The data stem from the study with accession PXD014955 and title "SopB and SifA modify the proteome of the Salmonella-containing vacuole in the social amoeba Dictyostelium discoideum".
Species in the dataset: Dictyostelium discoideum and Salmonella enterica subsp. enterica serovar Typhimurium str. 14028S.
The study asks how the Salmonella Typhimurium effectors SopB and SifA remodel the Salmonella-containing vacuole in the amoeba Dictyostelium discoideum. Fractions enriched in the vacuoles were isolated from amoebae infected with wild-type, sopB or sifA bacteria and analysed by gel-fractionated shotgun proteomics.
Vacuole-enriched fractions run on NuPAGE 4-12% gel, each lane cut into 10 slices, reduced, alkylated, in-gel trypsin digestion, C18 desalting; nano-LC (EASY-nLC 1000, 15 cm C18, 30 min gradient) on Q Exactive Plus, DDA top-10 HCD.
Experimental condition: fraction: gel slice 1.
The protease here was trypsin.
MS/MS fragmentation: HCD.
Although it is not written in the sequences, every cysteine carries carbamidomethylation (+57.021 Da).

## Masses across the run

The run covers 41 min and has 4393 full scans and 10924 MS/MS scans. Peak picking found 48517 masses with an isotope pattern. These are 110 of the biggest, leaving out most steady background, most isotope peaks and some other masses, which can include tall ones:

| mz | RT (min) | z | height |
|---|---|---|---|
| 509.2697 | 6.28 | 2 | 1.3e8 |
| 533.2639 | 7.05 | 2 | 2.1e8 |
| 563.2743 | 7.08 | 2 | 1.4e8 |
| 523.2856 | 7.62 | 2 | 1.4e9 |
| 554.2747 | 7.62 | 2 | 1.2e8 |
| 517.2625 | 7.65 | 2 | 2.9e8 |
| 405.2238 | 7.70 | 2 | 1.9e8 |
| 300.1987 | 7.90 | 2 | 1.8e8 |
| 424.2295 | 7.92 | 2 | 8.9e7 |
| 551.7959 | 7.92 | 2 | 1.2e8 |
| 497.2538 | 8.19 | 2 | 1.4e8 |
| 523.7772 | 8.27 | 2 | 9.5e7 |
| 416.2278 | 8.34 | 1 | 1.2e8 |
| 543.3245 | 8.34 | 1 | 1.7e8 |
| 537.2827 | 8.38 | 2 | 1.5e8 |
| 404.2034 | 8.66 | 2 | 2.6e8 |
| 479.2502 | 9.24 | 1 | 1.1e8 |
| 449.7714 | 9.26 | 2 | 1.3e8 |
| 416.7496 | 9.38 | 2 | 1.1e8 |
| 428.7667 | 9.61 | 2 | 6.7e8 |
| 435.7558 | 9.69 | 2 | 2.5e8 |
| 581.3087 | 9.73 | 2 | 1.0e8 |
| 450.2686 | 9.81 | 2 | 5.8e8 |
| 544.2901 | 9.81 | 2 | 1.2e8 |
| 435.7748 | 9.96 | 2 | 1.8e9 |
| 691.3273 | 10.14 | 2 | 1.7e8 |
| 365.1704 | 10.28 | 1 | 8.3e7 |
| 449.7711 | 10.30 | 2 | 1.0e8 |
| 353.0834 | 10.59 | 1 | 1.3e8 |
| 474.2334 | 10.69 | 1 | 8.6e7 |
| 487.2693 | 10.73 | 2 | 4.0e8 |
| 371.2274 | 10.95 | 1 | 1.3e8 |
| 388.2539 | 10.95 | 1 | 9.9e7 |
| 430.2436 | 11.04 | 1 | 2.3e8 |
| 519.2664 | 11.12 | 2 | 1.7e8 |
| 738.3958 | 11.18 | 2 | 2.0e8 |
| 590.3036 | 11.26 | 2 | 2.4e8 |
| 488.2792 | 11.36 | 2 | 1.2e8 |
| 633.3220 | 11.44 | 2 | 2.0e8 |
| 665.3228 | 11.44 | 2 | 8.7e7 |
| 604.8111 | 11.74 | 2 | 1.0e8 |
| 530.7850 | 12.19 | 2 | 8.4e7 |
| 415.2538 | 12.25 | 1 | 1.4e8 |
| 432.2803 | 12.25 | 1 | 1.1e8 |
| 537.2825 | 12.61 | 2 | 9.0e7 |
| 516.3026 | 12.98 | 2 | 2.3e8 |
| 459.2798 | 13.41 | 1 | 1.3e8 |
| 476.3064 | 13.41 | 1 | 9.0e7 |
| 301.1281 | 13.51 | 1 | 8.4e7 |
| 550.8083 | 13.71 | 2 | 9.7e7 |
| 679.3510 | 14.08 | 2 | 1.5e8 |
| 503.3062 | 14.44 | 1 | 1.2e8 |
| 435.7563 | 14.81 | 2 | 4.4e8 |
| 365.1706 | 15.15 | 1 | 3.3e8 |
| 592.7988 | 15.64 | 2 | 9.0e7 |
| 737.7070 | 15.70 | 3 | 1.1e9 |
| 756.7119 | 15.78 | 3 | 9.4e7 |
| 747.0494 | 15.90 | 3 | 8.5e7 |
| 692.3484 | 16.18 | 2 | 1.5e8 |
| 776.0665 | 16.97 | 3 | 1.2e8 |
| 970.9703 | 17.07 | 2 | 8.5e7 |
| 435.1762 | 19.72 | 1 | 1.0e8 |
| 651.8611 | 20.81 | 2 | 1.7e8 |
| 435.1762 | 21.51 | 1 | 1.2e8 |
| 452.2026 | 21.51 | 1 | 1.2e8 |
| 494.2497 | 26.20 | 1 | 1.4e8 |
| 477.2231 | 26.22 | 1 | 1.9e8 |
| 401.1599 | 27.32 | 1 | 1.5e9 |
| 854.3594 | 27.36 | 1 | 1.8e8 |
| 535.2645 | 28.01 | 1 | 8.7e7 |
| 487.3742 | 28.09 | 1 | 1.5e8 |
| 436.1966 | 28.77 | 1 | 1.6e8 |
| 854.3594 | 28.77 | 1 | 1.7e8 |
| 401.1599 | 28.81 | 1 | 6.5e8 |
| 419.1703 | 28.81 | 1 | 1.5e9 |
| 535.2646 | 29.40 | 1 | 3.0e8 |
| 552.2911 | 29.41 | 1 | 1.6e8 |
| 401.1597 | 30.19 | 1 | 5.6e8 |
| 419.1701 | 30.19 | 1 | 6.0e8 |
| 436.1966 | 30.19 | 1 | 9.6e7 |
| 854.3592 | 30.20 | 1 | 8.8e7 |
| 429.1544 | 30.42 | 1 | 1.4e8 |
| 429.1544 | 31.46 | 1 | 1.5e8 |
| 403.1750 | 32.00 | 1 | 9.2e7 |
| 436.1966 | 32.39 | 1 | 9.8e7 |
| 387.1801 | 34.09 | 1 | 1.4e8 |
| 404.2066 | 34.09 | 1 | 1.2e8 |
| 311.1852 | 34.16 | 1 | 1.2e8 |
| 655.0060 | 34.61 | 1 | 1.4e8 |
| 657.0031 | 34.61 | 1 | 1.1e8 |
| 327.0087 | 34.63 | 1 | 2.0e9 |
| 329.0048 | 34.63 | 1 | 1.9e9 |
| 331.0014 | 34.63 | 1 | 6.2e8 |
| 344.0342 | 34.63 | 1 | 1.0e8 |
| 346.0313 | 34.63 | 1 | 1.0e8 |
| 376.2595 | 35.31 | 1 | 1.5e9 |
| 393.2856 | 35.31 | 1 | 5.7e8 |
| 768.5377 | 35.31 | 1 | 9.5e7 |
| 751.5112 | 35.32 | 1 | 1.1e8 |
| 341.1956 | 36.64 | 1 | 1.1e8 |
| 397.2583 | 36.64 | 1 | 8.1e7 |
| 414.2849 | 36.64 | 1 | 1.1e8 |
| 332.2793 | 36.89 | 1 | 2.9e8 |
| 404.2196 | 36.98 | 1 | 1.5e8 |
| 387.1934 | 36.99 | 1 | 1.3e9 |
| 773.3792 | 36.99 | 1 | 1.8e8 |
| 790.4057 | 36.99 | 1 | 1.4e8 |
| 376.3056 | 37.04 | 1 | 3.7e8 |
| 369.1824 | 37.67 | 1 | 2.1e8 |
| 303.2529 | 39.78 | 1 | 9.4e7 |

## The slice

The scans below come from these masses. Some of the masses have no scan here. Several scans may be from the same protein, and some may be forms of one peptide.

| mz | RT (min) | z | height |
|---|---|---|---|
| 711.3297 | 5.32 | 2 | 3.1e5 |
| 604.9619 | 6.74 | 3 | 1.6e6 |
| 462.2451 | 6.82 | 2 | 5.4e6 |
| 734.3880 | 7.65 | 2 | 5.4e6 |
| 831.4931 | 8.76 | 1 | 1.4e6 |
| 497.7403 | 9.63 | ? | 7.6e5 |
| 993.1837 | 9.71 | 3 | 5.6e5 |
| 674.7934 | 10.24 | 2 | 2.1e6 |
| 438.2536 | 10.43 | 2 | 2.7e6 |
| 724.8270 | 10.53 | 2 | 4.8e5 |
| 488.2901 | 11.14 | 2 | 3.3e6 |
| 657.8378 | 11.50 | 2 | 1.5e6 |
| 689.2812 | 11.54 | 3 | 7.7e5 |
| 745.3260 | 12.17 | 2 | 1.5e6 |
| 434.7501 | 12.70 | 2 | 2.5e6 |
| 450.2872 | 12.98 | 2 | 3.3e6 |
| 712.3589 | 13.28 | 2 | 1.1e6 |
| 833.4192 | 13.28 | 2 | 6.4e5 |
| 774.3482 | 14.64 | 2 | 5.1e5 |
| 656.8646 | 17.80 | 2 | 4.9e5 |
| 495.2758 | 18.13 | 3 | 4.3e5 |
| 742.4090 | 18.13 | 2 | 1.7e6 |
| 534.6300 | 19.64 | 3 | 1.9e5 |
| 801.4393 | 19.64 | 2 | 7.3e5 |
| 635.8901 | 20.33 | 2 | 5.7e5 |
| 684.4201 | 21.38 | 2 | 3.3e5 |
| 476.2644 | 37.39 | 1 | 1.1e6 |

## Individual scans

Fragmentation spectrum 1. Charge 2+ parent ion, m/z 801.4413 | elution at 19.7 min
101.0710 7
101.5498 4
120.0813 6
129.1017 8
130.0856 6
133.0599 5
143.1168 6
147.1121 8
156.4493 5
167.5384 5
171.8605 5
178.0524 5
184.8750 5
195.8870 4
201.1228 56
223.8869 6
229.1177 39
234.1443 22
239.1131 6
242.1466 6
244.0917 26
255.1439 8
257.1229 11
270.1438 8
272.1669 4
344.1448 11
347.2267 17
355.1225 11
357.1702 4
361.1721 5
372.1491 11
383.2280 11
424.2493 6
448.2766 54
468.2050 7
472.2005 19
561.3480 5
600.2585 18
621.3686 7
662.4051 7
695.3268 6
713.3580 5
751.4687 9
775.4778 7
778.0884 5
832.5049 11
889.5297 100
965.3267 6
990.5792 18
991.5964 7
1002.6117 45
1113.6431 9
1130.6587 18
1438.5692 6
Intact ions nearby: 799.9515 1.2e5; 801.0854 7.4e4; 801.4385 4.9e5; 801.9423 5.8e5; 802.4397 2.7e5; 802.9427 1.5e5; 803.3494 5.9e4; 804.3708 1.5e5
Peak identities:
101.07 → imm. Q
129.10 → y1-H2O+
130.09 → y1-NH3+
147.11 → y1+
201.12 → a2+
229.12 → b2+
234.14 → y2+
242.15 → QL internal
244.09 → DQ internal
257.12 → QQ internal
344.14 → b3+
347.23 → y3+
372.15 → DQQ internal
448.28 → y4+
472.20 → b4+
561.35 → y5+
600.26 → b5+
621.37 → y12-NH3++
662.41 → y6+
695.33 → b6-H2O+
713.36 → b6+
775.48 → y7+
832.50 → y8+
889.53 → y9+
1002.61 → y10+
1113.64 → y11-NH3+
1130.66 → y11+
Peptide: DLDQQLGGLTITLSK
Confidence: 99%

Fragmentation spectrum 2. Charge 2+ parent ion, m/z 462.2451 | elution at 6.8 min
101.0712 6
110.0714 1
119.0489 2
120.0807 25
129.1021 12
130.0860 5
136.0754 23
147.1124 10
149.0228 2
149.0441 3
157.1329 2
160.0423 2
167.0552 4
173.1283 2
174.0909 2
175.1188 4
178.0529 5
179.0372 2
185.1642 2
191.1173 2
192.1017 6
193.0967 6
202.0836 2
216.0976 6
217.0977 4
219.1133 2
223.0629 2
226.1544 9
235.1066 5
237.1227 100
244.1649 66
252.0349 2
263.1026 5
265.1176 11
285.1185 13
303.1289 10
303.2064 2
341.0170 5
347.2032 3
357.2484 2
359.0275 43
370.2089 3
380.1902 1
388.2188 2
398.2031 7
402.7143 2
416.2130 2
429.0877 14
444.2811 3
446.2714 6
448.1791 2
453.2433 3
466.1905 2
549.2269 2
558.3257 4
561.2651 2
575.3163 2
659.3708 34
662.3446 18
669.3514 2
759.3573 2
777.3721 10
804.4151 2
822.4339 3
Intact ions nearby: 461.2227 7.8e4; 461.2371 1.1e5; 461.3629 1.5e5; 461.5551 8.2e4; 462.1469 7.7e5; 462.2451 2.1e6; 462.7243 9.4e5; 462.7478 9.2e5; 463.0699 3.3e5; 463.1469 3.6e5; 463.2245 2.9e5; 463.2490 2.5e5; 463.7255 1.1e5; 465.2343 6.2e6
Peak identities:
129.10 → y1-H2O+
130.09 → y1-NH3+
136.08 → imm. Y
147.11 → y1+
202.08 → NS internal
216.10 → TN internal
226.15 → y2-H2O+
237.12 → a2+
244.16 → y2+
265.12 → b2+
285.12 → TNS-H2O internal
303.13 → TNS internal
357.25 → y3+
402.71 → y7-H2O++
416.21 → TNSI internal
444.28 → y4+
453.24 → precursor-H2O++
466.19 → YTNS internal
549.23 → b5-H2O+
558.33 → y5+
659.37 → y6+
777.37 → b7+
804.42 → y7-H2O+
822.43 → y7+
Peptide: TYTNSIPK
Confidence: 99%

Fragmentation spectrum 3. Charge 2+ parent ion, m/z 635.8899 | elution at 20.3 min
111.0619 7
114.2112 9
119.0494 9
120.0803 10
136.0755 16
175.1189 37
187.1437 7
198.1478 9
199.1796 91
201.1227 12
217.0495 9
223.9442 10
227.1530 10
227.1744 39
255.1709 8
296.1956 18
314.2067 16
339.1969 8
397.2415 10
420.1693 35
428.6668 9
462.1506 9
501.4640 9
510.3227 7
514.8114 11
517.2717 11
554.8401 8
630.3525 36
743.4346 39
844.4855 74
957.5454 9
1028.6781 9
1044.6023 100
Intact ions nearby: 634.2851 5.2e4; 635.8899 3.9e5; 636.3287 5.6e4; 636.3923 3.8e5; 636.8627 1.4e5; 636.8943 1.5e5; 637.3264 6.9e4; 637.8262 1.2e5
Peak identities:
175.12 → y1+
199.18 → a2+
201.12 → LS internal
227.17 → b2+
296.20 → b3-H2O+
314.21 → b3+
510.32 → b5-H2O+
517.27 → y4+
630.35 → y5+
743.43 → y6+
844.49 → y7+
1044.60 → y9+
Peptide: LLSLTLLNLDR
Confidence: 99%

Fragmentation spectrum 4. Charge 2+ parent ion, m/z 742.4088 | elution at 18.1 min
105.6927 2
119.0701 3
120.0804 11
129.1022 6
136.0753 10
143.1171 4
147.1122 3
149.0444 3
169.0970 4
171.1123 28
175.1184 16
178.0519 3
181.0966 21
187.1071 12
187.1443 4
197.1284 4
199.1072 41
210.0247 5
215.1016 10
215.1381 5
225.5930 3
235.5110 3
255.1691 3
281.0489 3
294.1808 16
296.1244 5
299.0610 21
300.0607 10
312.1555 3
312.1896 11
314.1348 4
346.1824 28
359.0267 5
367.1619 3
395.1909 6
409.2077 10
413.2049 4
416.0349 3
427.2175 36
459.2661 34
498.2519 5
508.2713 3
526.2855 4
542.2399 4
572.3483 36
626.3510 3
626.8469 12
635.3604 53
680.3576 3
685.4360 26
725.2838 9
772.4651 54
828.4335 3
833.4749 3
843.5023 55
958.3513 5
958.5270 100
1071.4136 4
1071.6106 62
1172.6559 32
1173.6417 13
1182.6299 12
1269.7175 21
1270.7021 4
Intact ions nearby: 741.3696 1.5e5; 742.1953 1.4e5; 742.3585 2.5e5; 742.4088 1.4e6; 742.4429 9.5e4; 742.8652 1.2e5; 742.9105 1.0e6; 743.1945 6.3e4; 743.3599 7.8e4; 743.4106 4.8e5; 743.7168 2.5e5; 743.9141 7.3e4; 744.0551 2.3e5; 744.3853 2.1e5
Peak identities:
143.12 → LG-CO internal
171.11 → LG internal
175.12 → y1+
181.10 → PT-H2O internal
187.11 → a2+
187.14 → TL-CO internal
197.13 → TL-H2O internal
199.11 → PT internal
215.10 → b2+
215.14 → TL internal
294.18 → PTL-H2O internal
296.12 → DPT-H2O internal
312.16 → b3+
312.19 → PTL internal
314.13 → DPT internal
346.18 → y3+
395.19 → b4-H2O+
413.20 → b4+
427.22 → DPTL internal
459.27 → y4+
498.25 → PTLDA internal
508.27 → b5-H2O+
526.29 → b5+
572.35 → y5+
626.35 → y12-H2O++
626.85 → y12-NH3++
635.36 → y12++
685.44 → y6+
772.47 → y7+
843.50 → y8+
958.53 → y9+
1071.61 → y10+
1172.66 → y11+
1269.72 → y12+
Peptide: VDPTLDASIILGNR
Confidence: 99%

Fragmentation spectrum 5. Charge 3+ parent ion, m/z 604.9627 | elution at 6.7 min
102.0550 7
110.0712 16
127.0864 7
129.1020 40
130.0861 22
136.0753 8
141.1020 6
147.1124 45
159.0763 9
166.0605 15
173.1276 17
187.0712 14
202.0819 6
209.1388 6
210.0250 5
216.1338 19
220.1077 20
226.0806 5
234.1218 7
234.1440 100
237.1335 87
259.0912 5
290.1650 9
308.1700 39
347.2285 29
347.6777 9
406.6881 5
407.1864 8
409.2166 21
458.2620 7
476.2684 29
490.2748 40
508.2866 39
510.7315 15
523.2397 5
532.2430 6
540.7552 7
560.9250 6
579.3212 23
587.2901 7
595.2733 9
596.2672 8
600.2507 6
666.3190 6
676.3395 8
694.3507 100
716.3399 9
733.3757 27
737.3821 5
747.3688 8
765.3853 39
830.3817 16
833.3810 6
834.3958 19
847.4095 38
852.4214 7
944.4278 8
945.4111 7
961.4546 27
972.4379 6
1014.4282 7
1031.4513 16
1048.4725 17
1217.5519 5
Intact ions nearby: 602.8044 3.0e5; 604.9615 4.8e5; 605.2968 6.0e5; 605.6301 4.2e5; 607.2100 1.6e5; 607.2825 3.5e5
Peak identities:
102.06 → imm. E
110.07 → imm. H
129.10 → y1-H2O+
130.09 → y1-NH3+
147.11 → y1+
159.08 → AS internal
187.07 → AD internal
202.08 → SN internal
209.14 → a2+
216.13 → y2-H2O+
234.14 → y2+
237.13 → b2+
259.09 → EE internal
290.17 → b6++
308.17 → b3+
347.23 → y3+
347.68 → b7++
409.22 → b4+
458.26 → y4-H2O+
476.27 → y4+
490.27 → b5-H2O+
508.29 → b5+
532.24 → b11-NH3++
540.76 → b11++
579.32 → b6+
596.27 → b12-NH3++
676.34 → b7-H2O+
694.35 → b7+
716.34 → y6-NH3+
733.38 → y6+
747.37 → b8-H2O+
765.39 → b8+
830.38 → y7-NH3+
847.41 → y7+
852.42 → b9+
944.43 → y8-NH3+
961.45 → y8+
1031.45 → y9-NH3+
Peptide: VHATVADASNNQEEISK
Confidence: 99%

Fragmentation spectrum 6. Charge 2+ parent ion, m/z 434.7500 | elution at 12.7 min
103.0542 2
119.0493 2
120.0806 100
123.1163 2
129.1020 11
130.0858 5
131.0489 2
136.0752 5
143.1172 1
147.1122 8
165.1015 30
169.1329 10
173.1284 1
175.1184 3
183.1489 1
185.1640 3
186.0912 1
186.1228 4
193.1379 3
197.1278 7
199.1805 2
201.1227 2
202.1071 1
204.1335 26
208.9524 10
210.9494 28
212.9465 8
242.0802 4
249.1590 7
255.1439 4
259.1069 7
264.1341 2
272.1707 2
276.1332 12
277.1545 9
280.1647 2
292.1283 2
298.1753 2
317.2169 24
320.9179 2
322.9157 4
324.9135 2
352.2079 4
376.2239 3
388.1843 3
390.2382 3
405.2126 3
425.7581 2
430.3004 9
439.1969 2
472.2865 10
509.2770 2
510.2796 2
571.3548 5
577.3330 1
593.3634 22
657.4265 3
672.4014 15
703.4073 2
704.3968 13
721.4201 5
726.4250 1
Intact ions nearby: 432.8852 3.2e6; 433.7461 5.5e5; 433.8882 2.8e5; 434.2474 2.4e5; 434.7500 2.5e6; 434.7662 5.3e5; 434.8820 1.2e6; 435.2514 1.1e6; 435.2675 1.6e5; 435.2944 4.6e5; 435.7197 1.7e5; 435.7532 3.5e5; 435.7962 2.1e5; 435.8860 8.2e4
Peak identities:
120.08 → imm. F
129.10 → y1-H2O+
130.09 → y1-NH3+
136.08 → imm. Y
147.11 → y1+
186.12 → y2-H2O+
204.13 → y2+
249.16 → YL-CO internal
259.11 → b2-NH3+
264.13 → QY-CO internal
276.13 → b2+
277.15 → YL internal
292.13 → QY internal
317.22 → y3+
390.24 → YLL internal
405.21 → QYL internal
430.30 → y4+
439.20 → b3+
593.36 → y5+
704.40 → y6-NH3+
721.42 → y6+
Peptide: FQYLLGK
Confidence: 99%

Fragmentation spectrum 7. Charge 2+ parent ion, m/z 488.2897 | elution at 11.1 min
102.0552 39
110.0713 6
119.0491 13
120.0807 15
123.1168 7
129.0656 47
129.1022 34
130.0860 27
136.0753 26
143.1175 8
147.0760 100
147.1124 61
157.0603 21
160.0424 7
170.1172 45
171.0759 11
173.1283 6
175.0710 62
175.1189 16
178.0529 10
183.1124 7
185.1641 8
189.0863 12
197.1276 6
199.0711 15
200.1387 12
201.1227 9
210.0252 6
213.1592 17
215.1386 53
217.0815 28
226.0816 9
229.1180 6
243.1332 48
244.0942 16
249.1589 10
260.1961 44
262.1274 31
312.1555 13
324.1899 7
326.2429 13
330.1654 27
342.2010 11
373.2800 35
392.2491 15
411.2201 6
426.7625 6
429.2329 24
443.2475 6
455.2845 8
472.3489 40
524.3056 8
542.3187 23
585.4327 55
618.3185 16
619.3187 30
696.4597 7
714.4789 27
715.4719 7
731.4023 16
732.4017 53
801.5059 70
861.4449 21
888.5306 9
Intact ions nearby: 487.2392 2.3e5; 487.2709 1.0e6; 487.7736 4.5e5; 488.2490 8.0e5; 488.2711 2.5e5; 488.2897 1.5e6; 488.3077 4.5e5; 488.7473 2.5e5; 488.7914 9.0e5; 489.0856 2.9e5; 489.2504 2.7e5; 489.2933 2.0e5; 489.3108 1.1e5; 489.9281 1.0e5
Peak identities:
102.06 → imm. E
129.10 → y1-H2O+
130.09 → y1-NH3+
147.08 → a2+
147.11 → y1+
157.06 → b2-H2O+
175.07 → b2+
185.16 → IV-CO internal
189.09 → SE-CO internal
199.07 → SE-H2O internal
213.16 → IV internal
215.14 → EI-CO internal
217.08 → SE internal
243.13 → EI internal
244.09 → b3-H2O+
260.20 → y2+
312.16 → SEI-H2O internal
324.19 → EIV-H2O internal
326.24 → IVL internal
330.17 → SEI internal
342.20 → EIV internal
373.28 → y3+
392.25 → y7-H2O++
429.23 → SEIV internal
455.28 → EIVL internal
472.35 → y4+
585.43 → y5+
696.46 → y6-H2O+
714.48 → y6+
801.51 → y7+
888.53 → y8+
Peptide: SSSEIVLIK
Confidence: 99%

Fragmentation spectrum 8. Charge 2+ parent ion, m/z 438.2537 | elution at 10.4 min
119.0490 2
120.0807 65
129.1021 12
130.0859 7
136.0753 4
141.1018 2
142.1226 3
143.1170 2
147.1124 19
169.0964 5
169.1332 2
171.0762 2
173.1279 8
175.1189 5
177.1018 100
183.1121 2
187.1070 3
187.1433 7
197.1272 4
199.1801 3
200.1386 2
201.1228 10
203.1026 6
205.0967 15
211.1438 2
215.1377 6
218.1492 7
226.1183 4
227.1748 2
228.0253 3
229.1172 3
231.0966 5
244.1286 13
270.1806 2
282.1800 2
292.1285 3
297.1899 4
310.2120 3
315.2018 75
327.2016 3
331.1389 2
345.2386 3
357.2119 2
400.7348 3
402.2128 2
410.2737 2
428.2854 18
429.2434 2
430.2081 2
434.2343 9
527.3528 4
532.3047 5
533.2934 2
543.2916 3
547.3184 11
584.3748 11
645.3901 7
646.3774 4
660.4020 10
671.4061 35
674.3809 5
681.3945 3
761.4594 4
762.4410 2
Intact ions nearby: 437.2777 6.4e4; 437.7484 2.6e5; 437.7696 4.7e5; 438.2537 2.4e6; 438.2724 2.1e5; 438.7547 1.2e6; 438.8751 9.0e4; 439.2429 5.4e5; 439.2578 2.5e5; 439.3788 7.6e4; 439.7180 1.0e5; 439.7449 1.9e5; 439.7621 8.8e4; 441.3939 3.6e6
Peak identities:
120.08 → imm. F
129.10 → y1-H2O+
130.09 → y1-NH3+
141.10 → PA-CO internal
147.11 → y1+
169.10 → PA internal
177.10 → a2+
200.14 → y2-H2O+
201.12 → y2-NH3+
205.10 → b2+
211.14 → LP internal
218.15 → y2+
226.12 → SGV-H2O internal
244.13 → SGV internal
270.18 → GVL internal
282.18 → LPA internal
292.13 → b3+
297.19 → y3-H2O+
310.21 → VLP internal
315.20 → y3+
327.20 → y7-H2O++
331.14 → b4-H2O+
357.21 → SGVL internal
400.73 → y8-H2O++
410.27 → y4-H2O+
428.29 → y4+
429.24 → precursor-H2O++
430.21 → b5-H2O+
527.35 → y5+
543.29 → b6-H2O+
584.37 → y6+
671.41 → y7+
Peptide: GFSGVLPAK
Confidence: 99%

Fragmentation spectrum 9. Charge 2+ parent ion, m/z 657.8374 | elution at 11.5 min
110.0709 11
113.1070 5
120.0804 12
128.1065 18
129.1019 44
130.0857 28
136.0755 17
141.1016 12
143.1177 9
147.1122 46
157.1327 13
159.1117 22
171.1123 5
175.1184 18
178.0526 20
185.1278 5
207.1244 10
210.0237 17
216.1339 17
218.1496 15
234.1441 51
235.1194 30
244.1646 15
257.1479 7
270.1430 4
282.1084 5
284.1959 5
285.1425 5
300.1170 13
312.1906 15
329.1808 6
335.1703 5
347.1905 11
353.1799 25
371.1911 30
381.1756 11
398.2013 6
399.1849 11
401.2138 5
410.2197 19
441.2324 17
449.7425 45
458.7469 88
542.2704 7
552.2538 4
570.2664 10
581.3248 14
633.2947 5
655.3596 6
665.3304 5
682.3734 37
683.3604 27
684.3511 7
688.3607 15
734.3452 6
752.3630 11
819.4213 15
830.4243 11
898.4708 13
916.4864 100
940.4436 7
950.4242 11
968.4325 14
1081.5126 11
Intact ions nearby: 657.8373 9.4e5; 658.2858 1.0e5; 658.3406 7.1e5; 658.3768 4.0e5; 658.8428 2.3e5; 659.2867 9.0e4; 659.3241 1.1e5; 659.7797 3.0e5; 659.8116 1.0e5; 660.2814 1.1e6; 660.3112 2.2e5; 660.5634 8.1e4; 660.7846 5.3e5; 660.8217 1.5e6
Peak identities:
110.07 → imm. H
120.08 → imm. F
129.10 → y1-H2O+
130.09 → y1-NH3+
147.11 → y1+
207.12 → PH-CO internal
216.13 → y2-H2O+
234.14 → y2+
235.12 → PH internal
282.11 → b3-H2O+
300.12 → b3+
371.19 → a4+
381.18 → b4-H2O+
399.18 → b4+
401.21 → y7-H2O++
410.22 → y7++
449.74 → y8-H2O++
458.75 → y8++
570.27 → PHTSF internal
581.32 → y5+
633.29 → b6+
682.37 → y6+
734.35 → b7+
819.42 → y7+
898.47 → y8-H2O+
916.49 → y8+
940.44 → a9+
950.42 → b9-H2O+
968.43 → b9+
1081.51 → b10+
Peptide: [Gln->pyro-Glu]-QTSVPHTSFISK
Confidence: 99%

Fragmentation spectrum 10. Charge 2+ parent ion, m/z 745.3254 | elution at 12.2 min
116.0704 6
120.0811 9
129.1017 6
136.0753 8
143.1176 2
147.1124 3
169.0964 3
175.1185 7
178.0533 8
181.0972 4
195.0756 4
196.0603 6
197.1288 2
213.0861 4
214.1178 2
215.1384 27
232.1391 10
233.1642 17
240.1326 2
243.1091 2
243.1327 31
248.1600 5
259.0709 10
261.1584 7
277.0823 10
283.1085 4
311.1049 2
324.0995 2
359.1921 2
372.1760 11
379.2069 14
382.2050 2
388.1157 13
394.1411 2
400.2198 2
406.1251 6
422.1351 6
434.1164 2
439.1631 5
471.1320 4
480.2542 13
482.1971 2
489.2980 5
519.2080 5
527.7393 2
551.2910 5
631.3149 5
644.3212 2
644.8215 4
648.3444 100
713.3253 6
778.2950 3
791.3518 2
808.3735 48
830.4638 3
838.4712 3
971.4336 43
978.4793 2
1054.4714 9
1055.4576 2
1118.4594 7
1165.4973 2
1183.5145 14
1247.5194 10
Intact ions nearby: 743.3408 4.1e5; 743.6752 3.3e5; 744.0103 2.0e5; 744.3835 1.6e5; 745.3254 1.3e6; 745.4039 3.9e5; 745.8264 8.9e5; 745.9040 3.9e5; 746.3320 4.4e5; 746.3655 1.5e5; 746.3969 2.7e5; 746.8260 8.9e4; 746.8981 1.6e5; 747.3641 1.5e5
Peak identities:
120.08 → imm. F
136.08 → imm. Y
169.10 → PA internal
175.12 → y1+
215.14 → a2+
232.14 → y2+
243.13 → b2+
259.07 → EM[Oxidation]-H2O internal
277.08 → EM[Oxidation] internal
283.11 → M[Oxidation]Y-CO internal
311.10 → M[Oxidation]Y internal
324.10 → YC internal
372.18 → b3+
379.21 → y3+
388.12 → EEM[Oxidation]-H2O internal
406.13 → EEM[Oxidation] internal
471.13 → M[Oxidation]YC internal
480.25 → y4+
519.21 → b4+
551.29 → y5+
631.31 → y6-NH3+
648.34 → y6+
713.33 → precursor-CH4SO++
791.35 → y7-NH3+
808.37 → y7+
971.43 → y8+
1054.47 → y9-CH4SO+
1118.46 → y9+
1183.51 → y10-CH4SO+
1247.52 → y10+
Peptide: IEEM[Oxidation]YCPATFGR
Confidence: 99%

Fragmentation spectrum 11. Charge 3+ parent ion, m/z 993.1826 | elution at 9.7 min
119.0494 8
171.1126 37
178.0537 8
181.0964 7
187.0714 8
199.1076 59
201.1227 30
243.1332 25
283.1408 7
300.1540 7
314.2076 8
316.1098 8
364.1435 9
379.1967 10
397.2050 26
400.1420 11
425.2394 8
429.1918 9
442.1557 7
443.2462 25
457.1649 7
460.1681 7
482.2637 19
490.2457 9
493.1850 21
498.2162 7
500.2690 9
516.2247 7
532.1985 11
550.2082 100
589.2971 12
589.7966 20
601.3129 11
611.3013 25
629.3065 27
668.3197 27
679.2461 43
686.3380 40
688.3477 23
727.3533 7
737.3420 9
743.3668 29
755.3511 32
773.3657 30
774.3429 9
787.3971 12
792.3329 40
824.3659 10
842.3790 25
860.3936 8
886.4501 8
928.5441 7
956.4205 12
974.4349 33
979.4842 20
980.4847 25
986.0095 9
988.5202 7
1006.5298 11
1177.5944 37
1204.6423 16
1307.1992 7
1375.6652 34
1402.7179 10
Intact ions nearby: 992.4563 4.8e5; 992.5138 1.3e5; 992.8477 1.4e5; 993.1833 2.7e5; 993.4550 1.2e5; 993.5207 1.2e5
Peak identities:
490.25 → y9++
589.30 → y11++
589.80 → y11++ iso1
688.35 → y13++
787.40 → y15++
886.45 → y17++
979.48 → y9+
980.48 → y9+ iso1
988.52 → b10-H2O+
1006.53 → b10+
1177.59 → y11+
1204.64 → b12+
1375.67 → y13+
1402.72 → b14+
Peptide: KVTATTTTTTPTPTPTPTPTPTTTTTTEK with an M+2 precursor
Confidence: 60%

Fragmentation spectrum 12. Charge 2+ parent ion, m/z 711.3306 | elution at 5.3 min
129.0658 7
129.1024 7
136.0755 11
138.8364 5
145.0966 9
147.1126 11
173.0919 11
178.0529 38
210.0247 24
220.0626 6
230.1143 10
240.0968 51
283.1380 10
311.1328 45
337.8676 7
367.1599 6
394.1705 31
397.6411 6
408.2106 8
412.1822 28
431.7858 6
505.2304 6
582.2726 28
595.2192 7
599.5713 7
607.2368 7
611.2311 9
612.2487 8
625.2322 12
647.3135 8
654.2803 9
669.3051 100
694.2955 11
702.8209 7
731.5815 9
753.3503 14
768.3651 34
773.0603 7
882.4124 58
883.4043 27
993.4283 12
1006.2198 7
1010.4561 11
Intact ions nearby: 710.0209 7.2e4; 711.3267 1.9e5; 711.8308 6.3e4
Peak identities:
129.10 → y1-H2O+
145.10 → AT-CO internal
147.11 → y1+
173.09 → AT internal
230.11 → TQ internal
240.10 → b2+
283.14 → a3+
311.13 → b3+
394.17 → b4-H2O+
408.21 → y4+
412.18 → b4+
582.27 → y6+
654.28 → b6+
669.31 → y7+
702.82 → precursor-NH3++
753.35 → b7+
768.37 → y8+
882.41 → y9+
1010.46 → y10+
Peptide: [Gln->pyro-Glu]-QQATQNVSSSSSSK
Confidence: 99%

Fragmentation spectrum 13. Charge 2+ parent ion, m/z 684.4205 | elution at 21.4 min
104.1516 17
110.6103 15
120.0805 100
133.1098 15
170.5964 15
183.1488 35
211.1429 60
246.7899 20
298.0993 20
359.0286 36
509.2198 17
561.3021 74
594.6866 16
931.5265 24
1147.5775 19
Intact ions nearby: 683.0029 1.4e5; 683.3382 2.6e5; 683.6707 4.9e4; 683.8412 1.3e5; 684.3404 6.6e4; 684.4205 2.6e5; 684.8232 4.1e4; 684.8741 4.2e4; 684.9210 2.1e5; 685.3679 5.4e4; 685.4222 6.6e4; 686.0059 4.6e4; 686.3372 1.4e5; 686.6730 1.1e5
Peak identities:
183.15 → a2+
211.14 → b2+
561.30 → y5+
931.53 → y9+
Peptide: IPILGSILPM[Oxidation]IGK
Confidence: 80%

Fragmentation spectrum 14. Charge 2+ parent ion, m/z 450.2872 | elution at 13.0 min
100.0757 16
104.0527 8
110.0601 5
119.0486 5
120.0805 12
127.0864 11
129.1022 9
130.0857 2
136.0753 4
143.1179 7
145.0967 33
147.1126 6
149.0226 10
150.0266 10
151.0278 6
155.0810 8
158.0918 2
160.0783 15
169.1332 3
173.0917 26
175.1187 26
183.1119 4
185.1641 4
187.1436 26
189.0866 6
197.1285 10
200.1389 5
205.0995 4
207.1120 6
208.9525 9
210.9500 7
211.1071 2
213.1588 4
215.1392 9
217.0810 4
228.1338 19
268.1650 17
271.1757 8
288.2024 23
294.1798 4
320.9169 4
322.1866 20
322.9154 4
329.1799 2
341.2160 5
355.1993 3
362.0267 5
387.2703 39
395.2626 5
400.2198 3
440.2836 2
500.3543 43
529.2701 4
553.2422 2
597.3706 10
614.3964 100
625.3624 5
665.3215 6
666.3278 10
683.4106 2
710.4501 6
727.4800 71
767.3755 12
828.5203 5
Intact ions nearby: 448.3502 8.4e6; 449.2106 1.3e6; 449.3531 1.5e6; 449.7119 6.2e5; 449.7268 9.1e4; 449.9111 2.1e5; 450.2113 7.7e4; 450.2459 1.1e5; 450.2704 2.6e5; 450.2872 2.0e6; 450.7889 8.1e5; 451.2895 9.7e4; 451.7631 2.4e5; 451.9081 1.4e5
Peak identities:
145.10 → a2+
155.08 → b2-H2O+
158.09 → y1-NH3+
173.09 → b2+
175.12 → y1+
185.16 → LV-CO internal
187.14 → TL-CO internal
197.13 → TL-H2O internal
200.14 → LN-CO internal
213.16 → LV internal
215.14 → TL internal
228.13 → LN internal
268.17 → b3-H2O+
271.18 → y2-NH3+
288.20 → y2+
329.18 → TLN internal
341.22 → LNL internal
387.27 → y3+
400.22 → b4+
440.28 → LNLV internal
500.35 → y4+
597.37 → y5-NH3+
614.40 → y5+
710.45 → y6-NH3+
727.48 → y6+
828.52 → y7+
Peptide: ATLNLVIR
Confidence: 99%

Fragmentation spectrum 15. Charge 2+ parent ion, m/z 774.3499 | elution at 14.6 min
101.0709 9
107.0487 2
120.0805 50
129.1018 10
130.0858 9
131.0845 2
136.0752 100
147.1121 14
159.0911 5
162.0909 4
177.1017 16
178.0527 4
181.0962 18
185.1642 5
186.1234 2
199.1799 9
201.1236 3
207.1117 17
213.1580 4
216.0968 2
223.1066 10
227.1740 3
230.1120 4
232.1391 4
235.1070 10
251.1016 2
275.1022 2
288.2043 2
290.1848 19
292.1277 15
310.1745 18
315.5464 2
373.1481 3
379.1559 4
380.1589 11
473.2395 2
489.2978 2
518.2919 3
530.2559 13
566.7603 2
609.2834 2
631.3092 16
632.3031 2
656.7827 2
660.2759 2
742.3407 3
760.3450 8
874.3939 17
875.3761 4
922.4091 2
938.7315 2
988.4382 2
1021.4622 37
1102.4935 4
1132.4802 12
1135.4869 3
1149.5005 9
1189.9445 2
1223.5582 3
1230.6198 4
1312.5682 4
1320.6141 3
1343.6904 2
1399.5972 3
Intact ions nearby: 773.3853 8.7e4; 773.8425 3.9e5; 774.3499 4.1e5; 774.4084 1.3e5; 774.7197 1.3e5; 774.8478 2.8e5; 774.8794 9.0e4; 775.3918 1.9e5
Peak identities:
101.07 → imm. Q
120.08 → imm. F
129.10 → y1-H2O+
130.09 → y1-NH3+
136.08 → imm. Y
147.11 → y1+
207.11 → a2+
223.11 → SY-CO internal
235.11 → b2+
251.10 → SY internal
292.13 → YQ internal
310.17 → y2+
380.16 → b3-H2O+
473.24 → y3+
530.26 → y4+
566.76 → y9-NH3++
631.31 → y5+
656.78 → y10++
742.34 → y6-H2O+
760.35 → y6+
874.39 → y7+
1021.46 → y8+
1132.48 → y9-NH3+
1149.50 → y9+
1312.57 → y10+
1399.60 → y11+
Peptide: FSYQFNETGYYK with an M+1 precursor
Confidence: 99%

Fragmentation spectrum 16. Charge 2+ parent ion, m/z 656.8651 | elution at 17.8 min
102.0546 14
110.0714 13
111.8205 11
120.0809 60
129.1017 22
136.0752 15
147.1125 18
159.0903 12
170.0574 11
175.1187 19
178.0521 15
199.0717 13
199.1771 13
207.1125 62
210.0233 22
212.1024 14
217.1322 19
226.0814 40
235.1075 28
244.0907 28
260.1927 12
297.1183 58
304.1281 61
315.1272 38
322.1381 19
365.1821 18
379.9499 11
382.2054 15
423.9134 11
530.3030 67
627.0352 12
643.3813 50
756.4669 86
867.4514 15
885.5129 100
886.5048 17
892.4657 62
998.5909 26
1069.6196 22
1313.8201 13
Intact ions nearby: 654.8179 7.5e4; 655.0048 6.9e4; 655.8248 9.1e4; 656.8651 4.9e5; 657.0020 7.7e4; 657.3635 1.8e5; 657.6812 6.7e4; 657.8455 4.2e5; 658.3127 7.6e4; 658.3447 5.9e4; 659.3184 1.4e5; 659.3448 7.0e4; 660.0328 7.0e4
Peak identities:
102.05 → a1+
175.12 → y1+
226.08 → b2-H2O+
244.09 → b2+
297.12 → b3-H2O+
315.13 → b3+
530.30 → y5+
643.38 → y6+
756.47 → y7+
885.51 → y8+
998.59 → y9+
1069.62 → y10+
Peptide: ENALELLNVAAR
Confidence: 99%

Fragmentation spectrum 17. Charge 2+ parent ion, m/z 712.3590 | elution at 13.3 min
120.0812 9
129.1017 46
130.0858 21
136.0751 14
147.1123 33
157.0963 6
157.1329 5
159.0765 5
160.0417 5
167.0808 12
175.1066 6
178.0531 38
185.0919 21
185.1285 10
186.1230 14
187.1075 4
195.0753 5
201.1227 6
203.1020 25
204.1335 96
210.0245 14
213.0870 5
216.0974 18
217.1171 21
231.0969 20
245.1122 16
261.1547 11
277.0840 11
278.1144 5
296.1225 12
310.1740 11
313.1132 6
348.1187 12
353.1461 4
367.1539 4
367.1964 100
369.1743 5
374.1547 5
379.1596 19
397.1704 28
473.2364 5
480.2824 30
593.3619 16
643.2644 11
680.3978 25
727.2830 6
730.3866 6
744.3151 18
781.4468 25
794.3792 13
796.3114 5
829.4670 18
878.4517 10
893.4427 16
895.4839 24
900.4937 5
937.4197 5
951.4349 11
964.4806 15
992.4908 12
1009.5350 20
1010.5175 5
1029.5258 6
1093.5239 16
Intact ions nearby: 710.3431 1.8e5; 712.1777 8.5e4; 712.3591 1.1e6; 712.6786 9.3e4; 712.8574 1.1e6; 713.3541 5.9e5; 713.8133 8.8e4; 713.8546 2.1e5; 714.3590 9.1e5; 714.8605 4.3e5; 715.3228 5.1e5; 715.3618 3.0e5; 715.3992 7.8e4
Peak identities:
129.10 → y1-H2O+
130.09 → y1-NH3+
136.08 → imm. Y
147.11 → y1+
175.11 → TT-CO internal
185.09 → a2+
186.12 → y2-H2O+
187.11 → y2-NH3+
195.08 → b2-H2O+
201.12 → SL internal
203.10 → TT internal
204.13 → y2+
213.09 → b2+
216.10 → TN internal
296.12 → b3-H2O+
367.20 → y3+
397.17 → b4-H2O+
480.28 → y4+
593.36 → y5+
643.26 → b6+
680.40 → y6+
727.28 → b7-NH3+
744.32 → b7+
781.45 → y7+
878.45 → y8-NH3+
895.48 → y8+
992.49 → y9-NH3+
1009.54 → y9+
Peptide: [Gln->pyro-Glu]-QTTTNNTSLLYGK
Confidence: 99%

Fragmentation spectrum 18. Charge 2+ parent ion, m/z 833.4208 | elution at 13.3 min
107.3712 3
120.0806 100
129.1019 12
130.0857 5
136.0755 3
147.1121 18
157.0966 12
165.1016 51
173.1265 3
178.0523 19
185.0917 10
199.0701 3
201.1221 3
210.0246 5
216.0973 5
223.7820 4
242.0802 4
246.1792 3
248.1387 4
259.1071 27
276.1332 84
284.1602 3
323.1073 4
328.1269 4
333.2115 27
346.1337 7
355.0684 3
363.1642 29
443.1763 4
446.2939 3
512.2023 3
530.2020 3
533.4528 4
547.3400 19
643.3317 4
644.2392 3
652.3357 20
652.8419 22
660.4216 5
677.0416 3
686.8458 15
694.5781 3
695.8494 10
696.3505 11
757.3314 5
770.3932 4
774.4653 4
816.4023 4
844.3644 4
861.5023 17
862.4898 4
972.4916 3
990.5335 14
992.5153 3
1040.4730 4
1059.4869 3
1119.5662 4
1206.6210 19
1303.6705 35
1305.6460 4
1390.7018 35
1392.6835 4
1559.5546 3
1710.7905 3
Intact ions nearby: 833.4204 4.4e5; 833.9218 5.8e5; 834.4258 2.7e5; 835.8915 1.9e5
Peak identities:
120.08 → imm. F
129.10 → y1-H2O+
130.09 → y1-NH3+
147.11 → y1+
157.10 → SP-CO internal
173.13 → IS-CO internal
185.09 → SP internal
201.12 → IS internal
216.10 → QS internal
246.18 → y2+
248.14 → a2+
259.11 → b2-NH3+
276.13 → b2+
333.21 → y3+
346.13 → b3-NH3+
363.16 → b3+
443.18 → PSEE internal
446.29 → y4+
530.20 → PSEES internal
547.34 → y5+
643.33 → y12-H2O++
652.34 → y12++
652.84 → y12++ iso1
660.42 → y6+
686.85 → y13-H2O++
695.85 → y13++
696.35 → y13++ iso1
774.47 → y7+
861.50 → y8+
990.53 → y9+
1119.57 → y10+
1206.62 → y11+
1303.67 → y12+
1390.70 → y13+
Peptide: FQSPSEESNITISVK
Confidence: 99%

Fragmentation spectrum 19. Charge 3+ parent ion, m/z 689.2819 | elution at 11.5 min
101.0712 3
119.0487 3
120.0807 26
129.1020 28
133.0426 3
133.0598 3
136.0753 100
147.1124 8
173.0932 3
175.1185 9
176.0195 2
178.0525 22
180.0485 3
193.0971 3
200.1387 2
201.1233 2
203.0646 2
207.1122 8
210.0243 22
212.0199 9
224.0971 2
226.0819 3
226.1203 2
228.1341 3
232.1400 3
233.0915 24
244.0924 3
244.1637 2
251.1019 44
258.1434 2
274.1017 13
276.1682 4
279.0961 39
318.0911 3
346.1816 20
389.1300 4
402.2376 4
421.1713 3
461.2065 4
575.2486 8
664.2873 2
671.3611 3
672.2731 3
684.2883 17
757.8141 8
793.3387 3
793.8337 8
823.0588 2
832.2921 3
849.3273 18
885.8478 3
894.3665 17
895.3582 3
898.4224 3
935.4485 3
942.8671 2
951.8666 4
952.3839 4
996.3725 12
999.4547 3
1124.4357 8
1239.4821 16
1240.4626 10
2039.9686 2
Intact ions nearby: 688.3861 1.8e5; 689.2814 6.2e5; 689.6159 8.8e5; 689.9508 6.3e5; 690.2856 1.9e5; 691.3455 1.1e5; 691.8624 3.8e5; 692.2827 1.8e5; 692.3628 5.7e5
Peak identities:
101.07 → imm. Q
120.08 → imm. F
133.04 → imm. C(cam)
136.08 → imm. Y
175.12 → y1+
203.06 → DS internal
232.14 → y2+
244.09 → DQ internal
251.10 → a2+
274.10 → SDA internal
276.17 → FK internal
279.10 → b2+
318.09 → DSD internal
346.18 → y3+
389.13 → DSDA internal
421.17 → SDAF internal
461.21 → y4+
575.25 → y5+
672.27 → y6-NH3+
684.29 → y11++
757.81 → y12++
793.34 → y13++
832.29 → y7-NH3+
849.33 → y7+
885.85 → y15-NH3++
894.37 → y15++
942.87 → y16-H2O++
951.87 → y16++
996.37 → y8+
1124.44 → y9+
1239.48 → y10+
Peptide: YDSDAFKDQFCNNDNGR
Confidence: 99%

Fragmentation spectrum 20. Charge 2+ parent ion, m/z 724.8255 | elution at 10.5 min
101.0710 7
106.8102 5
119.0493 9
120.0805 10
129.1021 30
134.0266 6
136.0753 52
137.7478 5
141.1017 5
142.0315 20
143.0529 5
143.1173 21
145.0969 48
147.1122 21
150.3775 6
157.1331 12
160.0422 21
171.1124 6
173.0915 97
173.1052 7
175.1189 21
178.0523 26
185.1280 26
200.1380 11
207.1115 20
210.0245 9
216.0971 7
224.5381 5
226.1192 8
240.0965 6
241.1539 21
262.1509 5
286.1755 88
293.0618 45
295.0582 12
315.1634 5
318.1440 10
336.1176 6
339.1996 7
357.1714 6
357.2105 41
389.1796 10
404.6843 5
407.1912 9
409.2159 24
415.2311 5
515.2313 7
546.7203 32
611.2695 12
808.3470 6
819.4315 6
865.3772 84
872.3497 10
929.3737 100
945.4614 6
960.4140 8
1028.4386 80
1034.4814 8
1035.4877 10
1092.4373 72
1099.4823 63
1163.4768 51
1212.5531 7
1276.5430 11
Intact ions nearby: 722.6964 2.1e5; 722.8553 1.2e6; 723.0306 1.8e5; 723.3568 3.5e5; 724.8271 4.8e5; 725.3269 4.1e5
Peak identities:
120.08 → imm. F
136.08 → imm. Y
145.10 → a2+
157.13 → AI-CO internal
173.09 → b2+
175.12 → y1+
185.13 → AI internal
262.15 → y2+
286.18 → b3+
339.20 → b4-H2O+
357.21 → b4+
409.22 → y3+
546.72 → y9++
611.27 → y5+
865.38 → y8-CH4SO+
872.35 → y7+
929.37 → y8+
1028.44 → y9-CH4SO+
1092.44 → y9+
1099.48 → y10-CH4SO+
1163.48 → y10+
1212.55 → y11-CH4SO+
1276.54 → y11+
Peptide: TAIAYGM[Oxidation]NSDFSR
Confidence: 99%

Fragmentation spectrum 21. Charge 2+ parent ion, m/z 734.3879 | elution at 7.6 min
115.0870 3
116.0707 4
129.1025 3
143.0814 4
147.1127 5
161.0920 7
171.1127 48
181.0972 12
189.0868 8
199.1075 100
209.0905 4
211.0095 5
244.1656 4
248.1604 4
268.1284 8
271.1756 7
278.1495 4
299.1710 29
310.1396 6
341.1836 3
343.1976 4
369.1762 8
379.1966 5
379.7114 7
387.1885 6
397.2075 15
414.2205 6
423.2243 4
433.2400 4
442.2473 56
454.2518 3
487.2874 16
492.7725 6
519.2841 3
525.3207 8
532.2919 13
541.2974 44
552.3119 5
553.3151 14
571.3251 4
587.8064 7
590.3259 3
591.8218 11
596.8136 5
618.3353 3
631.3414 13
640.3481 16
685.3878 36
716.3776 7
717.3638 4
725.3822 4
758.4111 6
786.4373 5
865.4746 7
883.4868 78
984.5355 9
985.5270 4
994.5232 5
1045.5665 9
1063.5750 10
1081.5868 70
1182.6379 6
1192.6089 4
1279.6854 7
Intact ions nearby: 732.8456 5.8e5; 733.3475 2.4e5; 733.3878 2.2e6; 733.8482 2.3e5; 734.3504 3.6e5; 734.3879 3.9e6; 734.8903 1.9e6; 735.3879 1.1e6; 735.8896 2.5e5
Peak identities:
115.09 → AA-CO internal
129.10 → y1-H2O+
143.08 → AA internal
147.11 → y1+
161.09 → a2+
171.11 → TP-CO internal
181.10 → TP-H2O internal
189.09 → b2+
199.11 → TP internal
248.16 → y2+
268.13 → b3-H2O+
341.18 → TPAA internal
343.20 → y7++
369.18 → b4-H2O+
387.19 → b4+
397.21 → TPTP internal
433.24 → y9-H2O++
442.25 → y9++
487.29 → y5+
492.77 → y10++
532.29 → y11-H2O++
541.30 → y11++
591.82 → y12++
631.34 → y13-H2O++
640.35 → y13++
685.39 → y7+
725.38 → precursor-H2O++
786.44 → y8+
865.47 → y9-H2O+
883.49 → y9+
984.54 → y10+
1063.58 → y11-H2O+
1081.59 → y11+
1182.64 → y12+
1279.69 → y13+
Peptide: STPTPTPTPTPAATK
Confidence: 99%

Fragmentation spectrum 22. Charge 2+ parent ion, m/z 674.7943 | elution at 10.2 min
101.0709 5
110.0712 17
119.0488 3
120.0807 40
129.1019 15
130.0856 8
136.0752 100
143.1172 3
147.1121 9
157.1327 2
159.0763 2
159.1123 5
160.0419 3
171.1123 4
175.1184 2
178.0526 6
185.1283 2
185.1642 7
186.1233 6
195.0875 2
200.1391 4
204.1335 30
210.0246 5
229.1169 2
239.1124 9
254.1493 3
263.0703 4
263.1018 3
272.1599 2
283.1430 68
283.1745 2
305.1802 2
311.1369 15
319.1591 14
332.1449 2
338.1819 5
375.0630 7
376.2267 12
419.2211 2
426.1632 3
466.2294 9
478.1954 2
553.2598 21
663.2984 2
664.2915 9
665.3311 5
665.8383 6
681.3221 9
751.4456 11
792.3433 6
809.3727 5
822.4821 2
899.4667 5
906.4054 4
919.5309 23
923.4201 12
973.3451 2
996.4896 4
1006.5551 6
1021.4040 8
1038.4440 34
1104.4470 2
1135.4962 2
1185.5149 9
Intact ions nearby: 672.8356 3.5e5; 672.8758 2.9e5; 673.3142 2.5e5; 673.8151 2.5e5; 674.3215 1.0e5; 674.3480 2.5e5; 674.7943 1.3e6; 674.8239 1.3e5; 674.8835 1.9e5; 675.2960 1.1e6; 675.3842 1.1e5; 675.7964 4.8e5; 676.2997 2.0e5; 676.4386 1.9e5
Peak identities:
101.07 → imm. Q
120.08 → imm. F
129.10 → y1-H2O+
130.09 → y1-NH3+
136.08 → imm. Y
147.11 → y1+
186.12 → y2-H2O+
204.13 → y2+
263.10 → FD internal
283.14 → a2+
311.14 → b2+
319.16 → y3+
426.16 → b3+
466.23 → y4+
553.26 → y5+
663.30 → y6-H2O+
664.29 → y6-NH3+
681.32 → y6+
792.34 → y7-NH3+
809.37 → y7+
906.41 → y8-NH3+
923.42 → y8+
1021.40 → y9-NH3+
1038.44 → y9+
1185.51 → y10+
Peptide: YFDNQQSFDGK
Confidence: 99%

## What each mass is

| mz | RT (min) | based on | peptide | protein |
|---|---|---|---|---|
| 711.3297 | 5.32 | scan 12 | [Gln->pyro-Glu]-QQATQNVSSSSSSK | DDB_G0282483 |
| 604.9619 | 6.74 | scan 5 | VHATVADASNNQEEISK | Ubiquitin domain-containing protein (Q55DZ2) |
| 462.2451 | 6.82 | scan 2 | TYTNSIPK | Uncharacterized protein (Q54Q29) |
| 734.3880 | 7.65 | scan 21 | STPTPTPTPTPAATK | DDB_G0282483 |
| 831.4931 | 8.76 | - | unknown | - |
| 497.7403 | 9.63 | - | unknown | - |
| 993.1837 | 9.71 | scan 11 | KVTATTTTTTPTPTPTPTPTPTTTTTTEK with an M+2 precursor (uncertain) | DDB_G0282483, if the peptide is right |
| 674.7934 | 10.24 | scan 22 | YFDNQQSFDGK | Ubiquitin domain-containing protein (Q55DZ2) |
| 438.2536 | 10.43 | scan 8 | GFSGVLPAK | Ubiquitin domain-containing protein (Q55DZ2) |
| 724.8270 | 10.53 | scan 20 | TAIAYGM[Oxidation]NSDFSR | vamp7B |
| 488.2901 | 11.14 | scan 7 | SSSEIVLIK | Ubiquitin domain-containing protein (Q55DZ2) |
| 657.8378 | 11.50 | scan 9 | [Gln->pyro-Glu]-QTSVPHTSFISK | Ubiquitin domain-containing protein (Q55DZ2) |
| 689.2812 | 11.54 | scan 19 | YDSDAFKDQFCNNDNGR | Uncharacterized protein (Q54Q29) |
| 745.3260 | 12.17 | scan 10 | IEEM[Oxidation]YCPATFGR | Ubiquitin domain-containing protein (Q55DZ2) |
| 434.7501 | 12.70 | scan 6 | FQYLLGK | Ubiquitin domain-containing protein (Q55DZ2) |
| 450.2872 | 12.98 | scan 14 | ATLNLVIR | Ubiquitin domain-containing protein (Q55DZ2) |
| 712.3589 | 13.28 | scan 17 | [Gln->pyro-Glu]-QTTTNNTSLLYGK | Ubiquitin domain-containing protein (Q55DZ2) |
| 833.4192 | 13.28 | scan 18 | FQSPSEESNITISVK | Ubiquitin domain-containing protein (Q55DZ2) |
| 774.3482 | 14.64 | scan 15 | FSYQFNETGYYK with an M+1 precursor | Ubiquitin domain-containing protein (Q55DZ2) |
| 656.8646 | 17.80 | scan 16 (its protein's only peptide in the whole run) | ENALELLNVAAR | talB (rests on one peptide) |
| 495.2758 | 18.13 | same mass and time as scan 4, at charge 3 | VDPTLDASIILGNR | Ubiquitin domain-containing protein (Q55DZ2) |
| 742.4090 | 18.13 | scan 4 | VDPTLDASIILGNR | Ubiquitin domain-containing protein (Q55DZ2) |
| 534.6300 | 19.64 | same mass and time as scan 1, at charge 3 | DLDQQLGGLTITLSK | Ubiquitin domain-containing protein (Q55DZ2) |
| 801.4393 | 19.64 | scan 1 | DLDQQLGGLTITLSK | Ubiquitin domain-containing protein (Q55DZ2) |
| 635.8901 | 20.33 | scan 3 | LLSLTLLNLDR | roco9 |
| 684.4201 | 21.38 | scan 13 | IPILGSILPM[Oxidation]IGK (uncertain) | Uncharacterized protein (Q54Q29), if the peptide is right |
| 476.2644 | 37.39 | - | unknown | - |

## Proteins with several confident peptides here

- Scans 1, 4, 5, 6, 7, 8, 9, 10, 14, 15, 17, 18 and 22: 13 peptides of Ubiquitin domain-containing protein (DDB_G0269462, Q55DZ2). These scans cover residues 1127-1143, 1182-1192, 1226-1237, 1279-1291, 1418-1432, 1582-1589, 1721-1729, 1810-1824, 1965-1971, 1983-1994, 2120-2133 and 2317-2337 of its 2337 residues.
- Scans 2 and 19: 2 peptides of Uncharacterized protein (DDB_G0284169, Q54Q29). These scans cover residues 53-60 and 149-165 of its 206 residues. Scan 13 may belong here too.
- Scans 12 and 21: 2 peptides of Uncharacterized transmembrane protein DDB_G0282483 (DDB_G0282483, Q54SG3). These scans cover residues 200-213 and 239-253 of its 375 residues. Scan 11 may belong here too.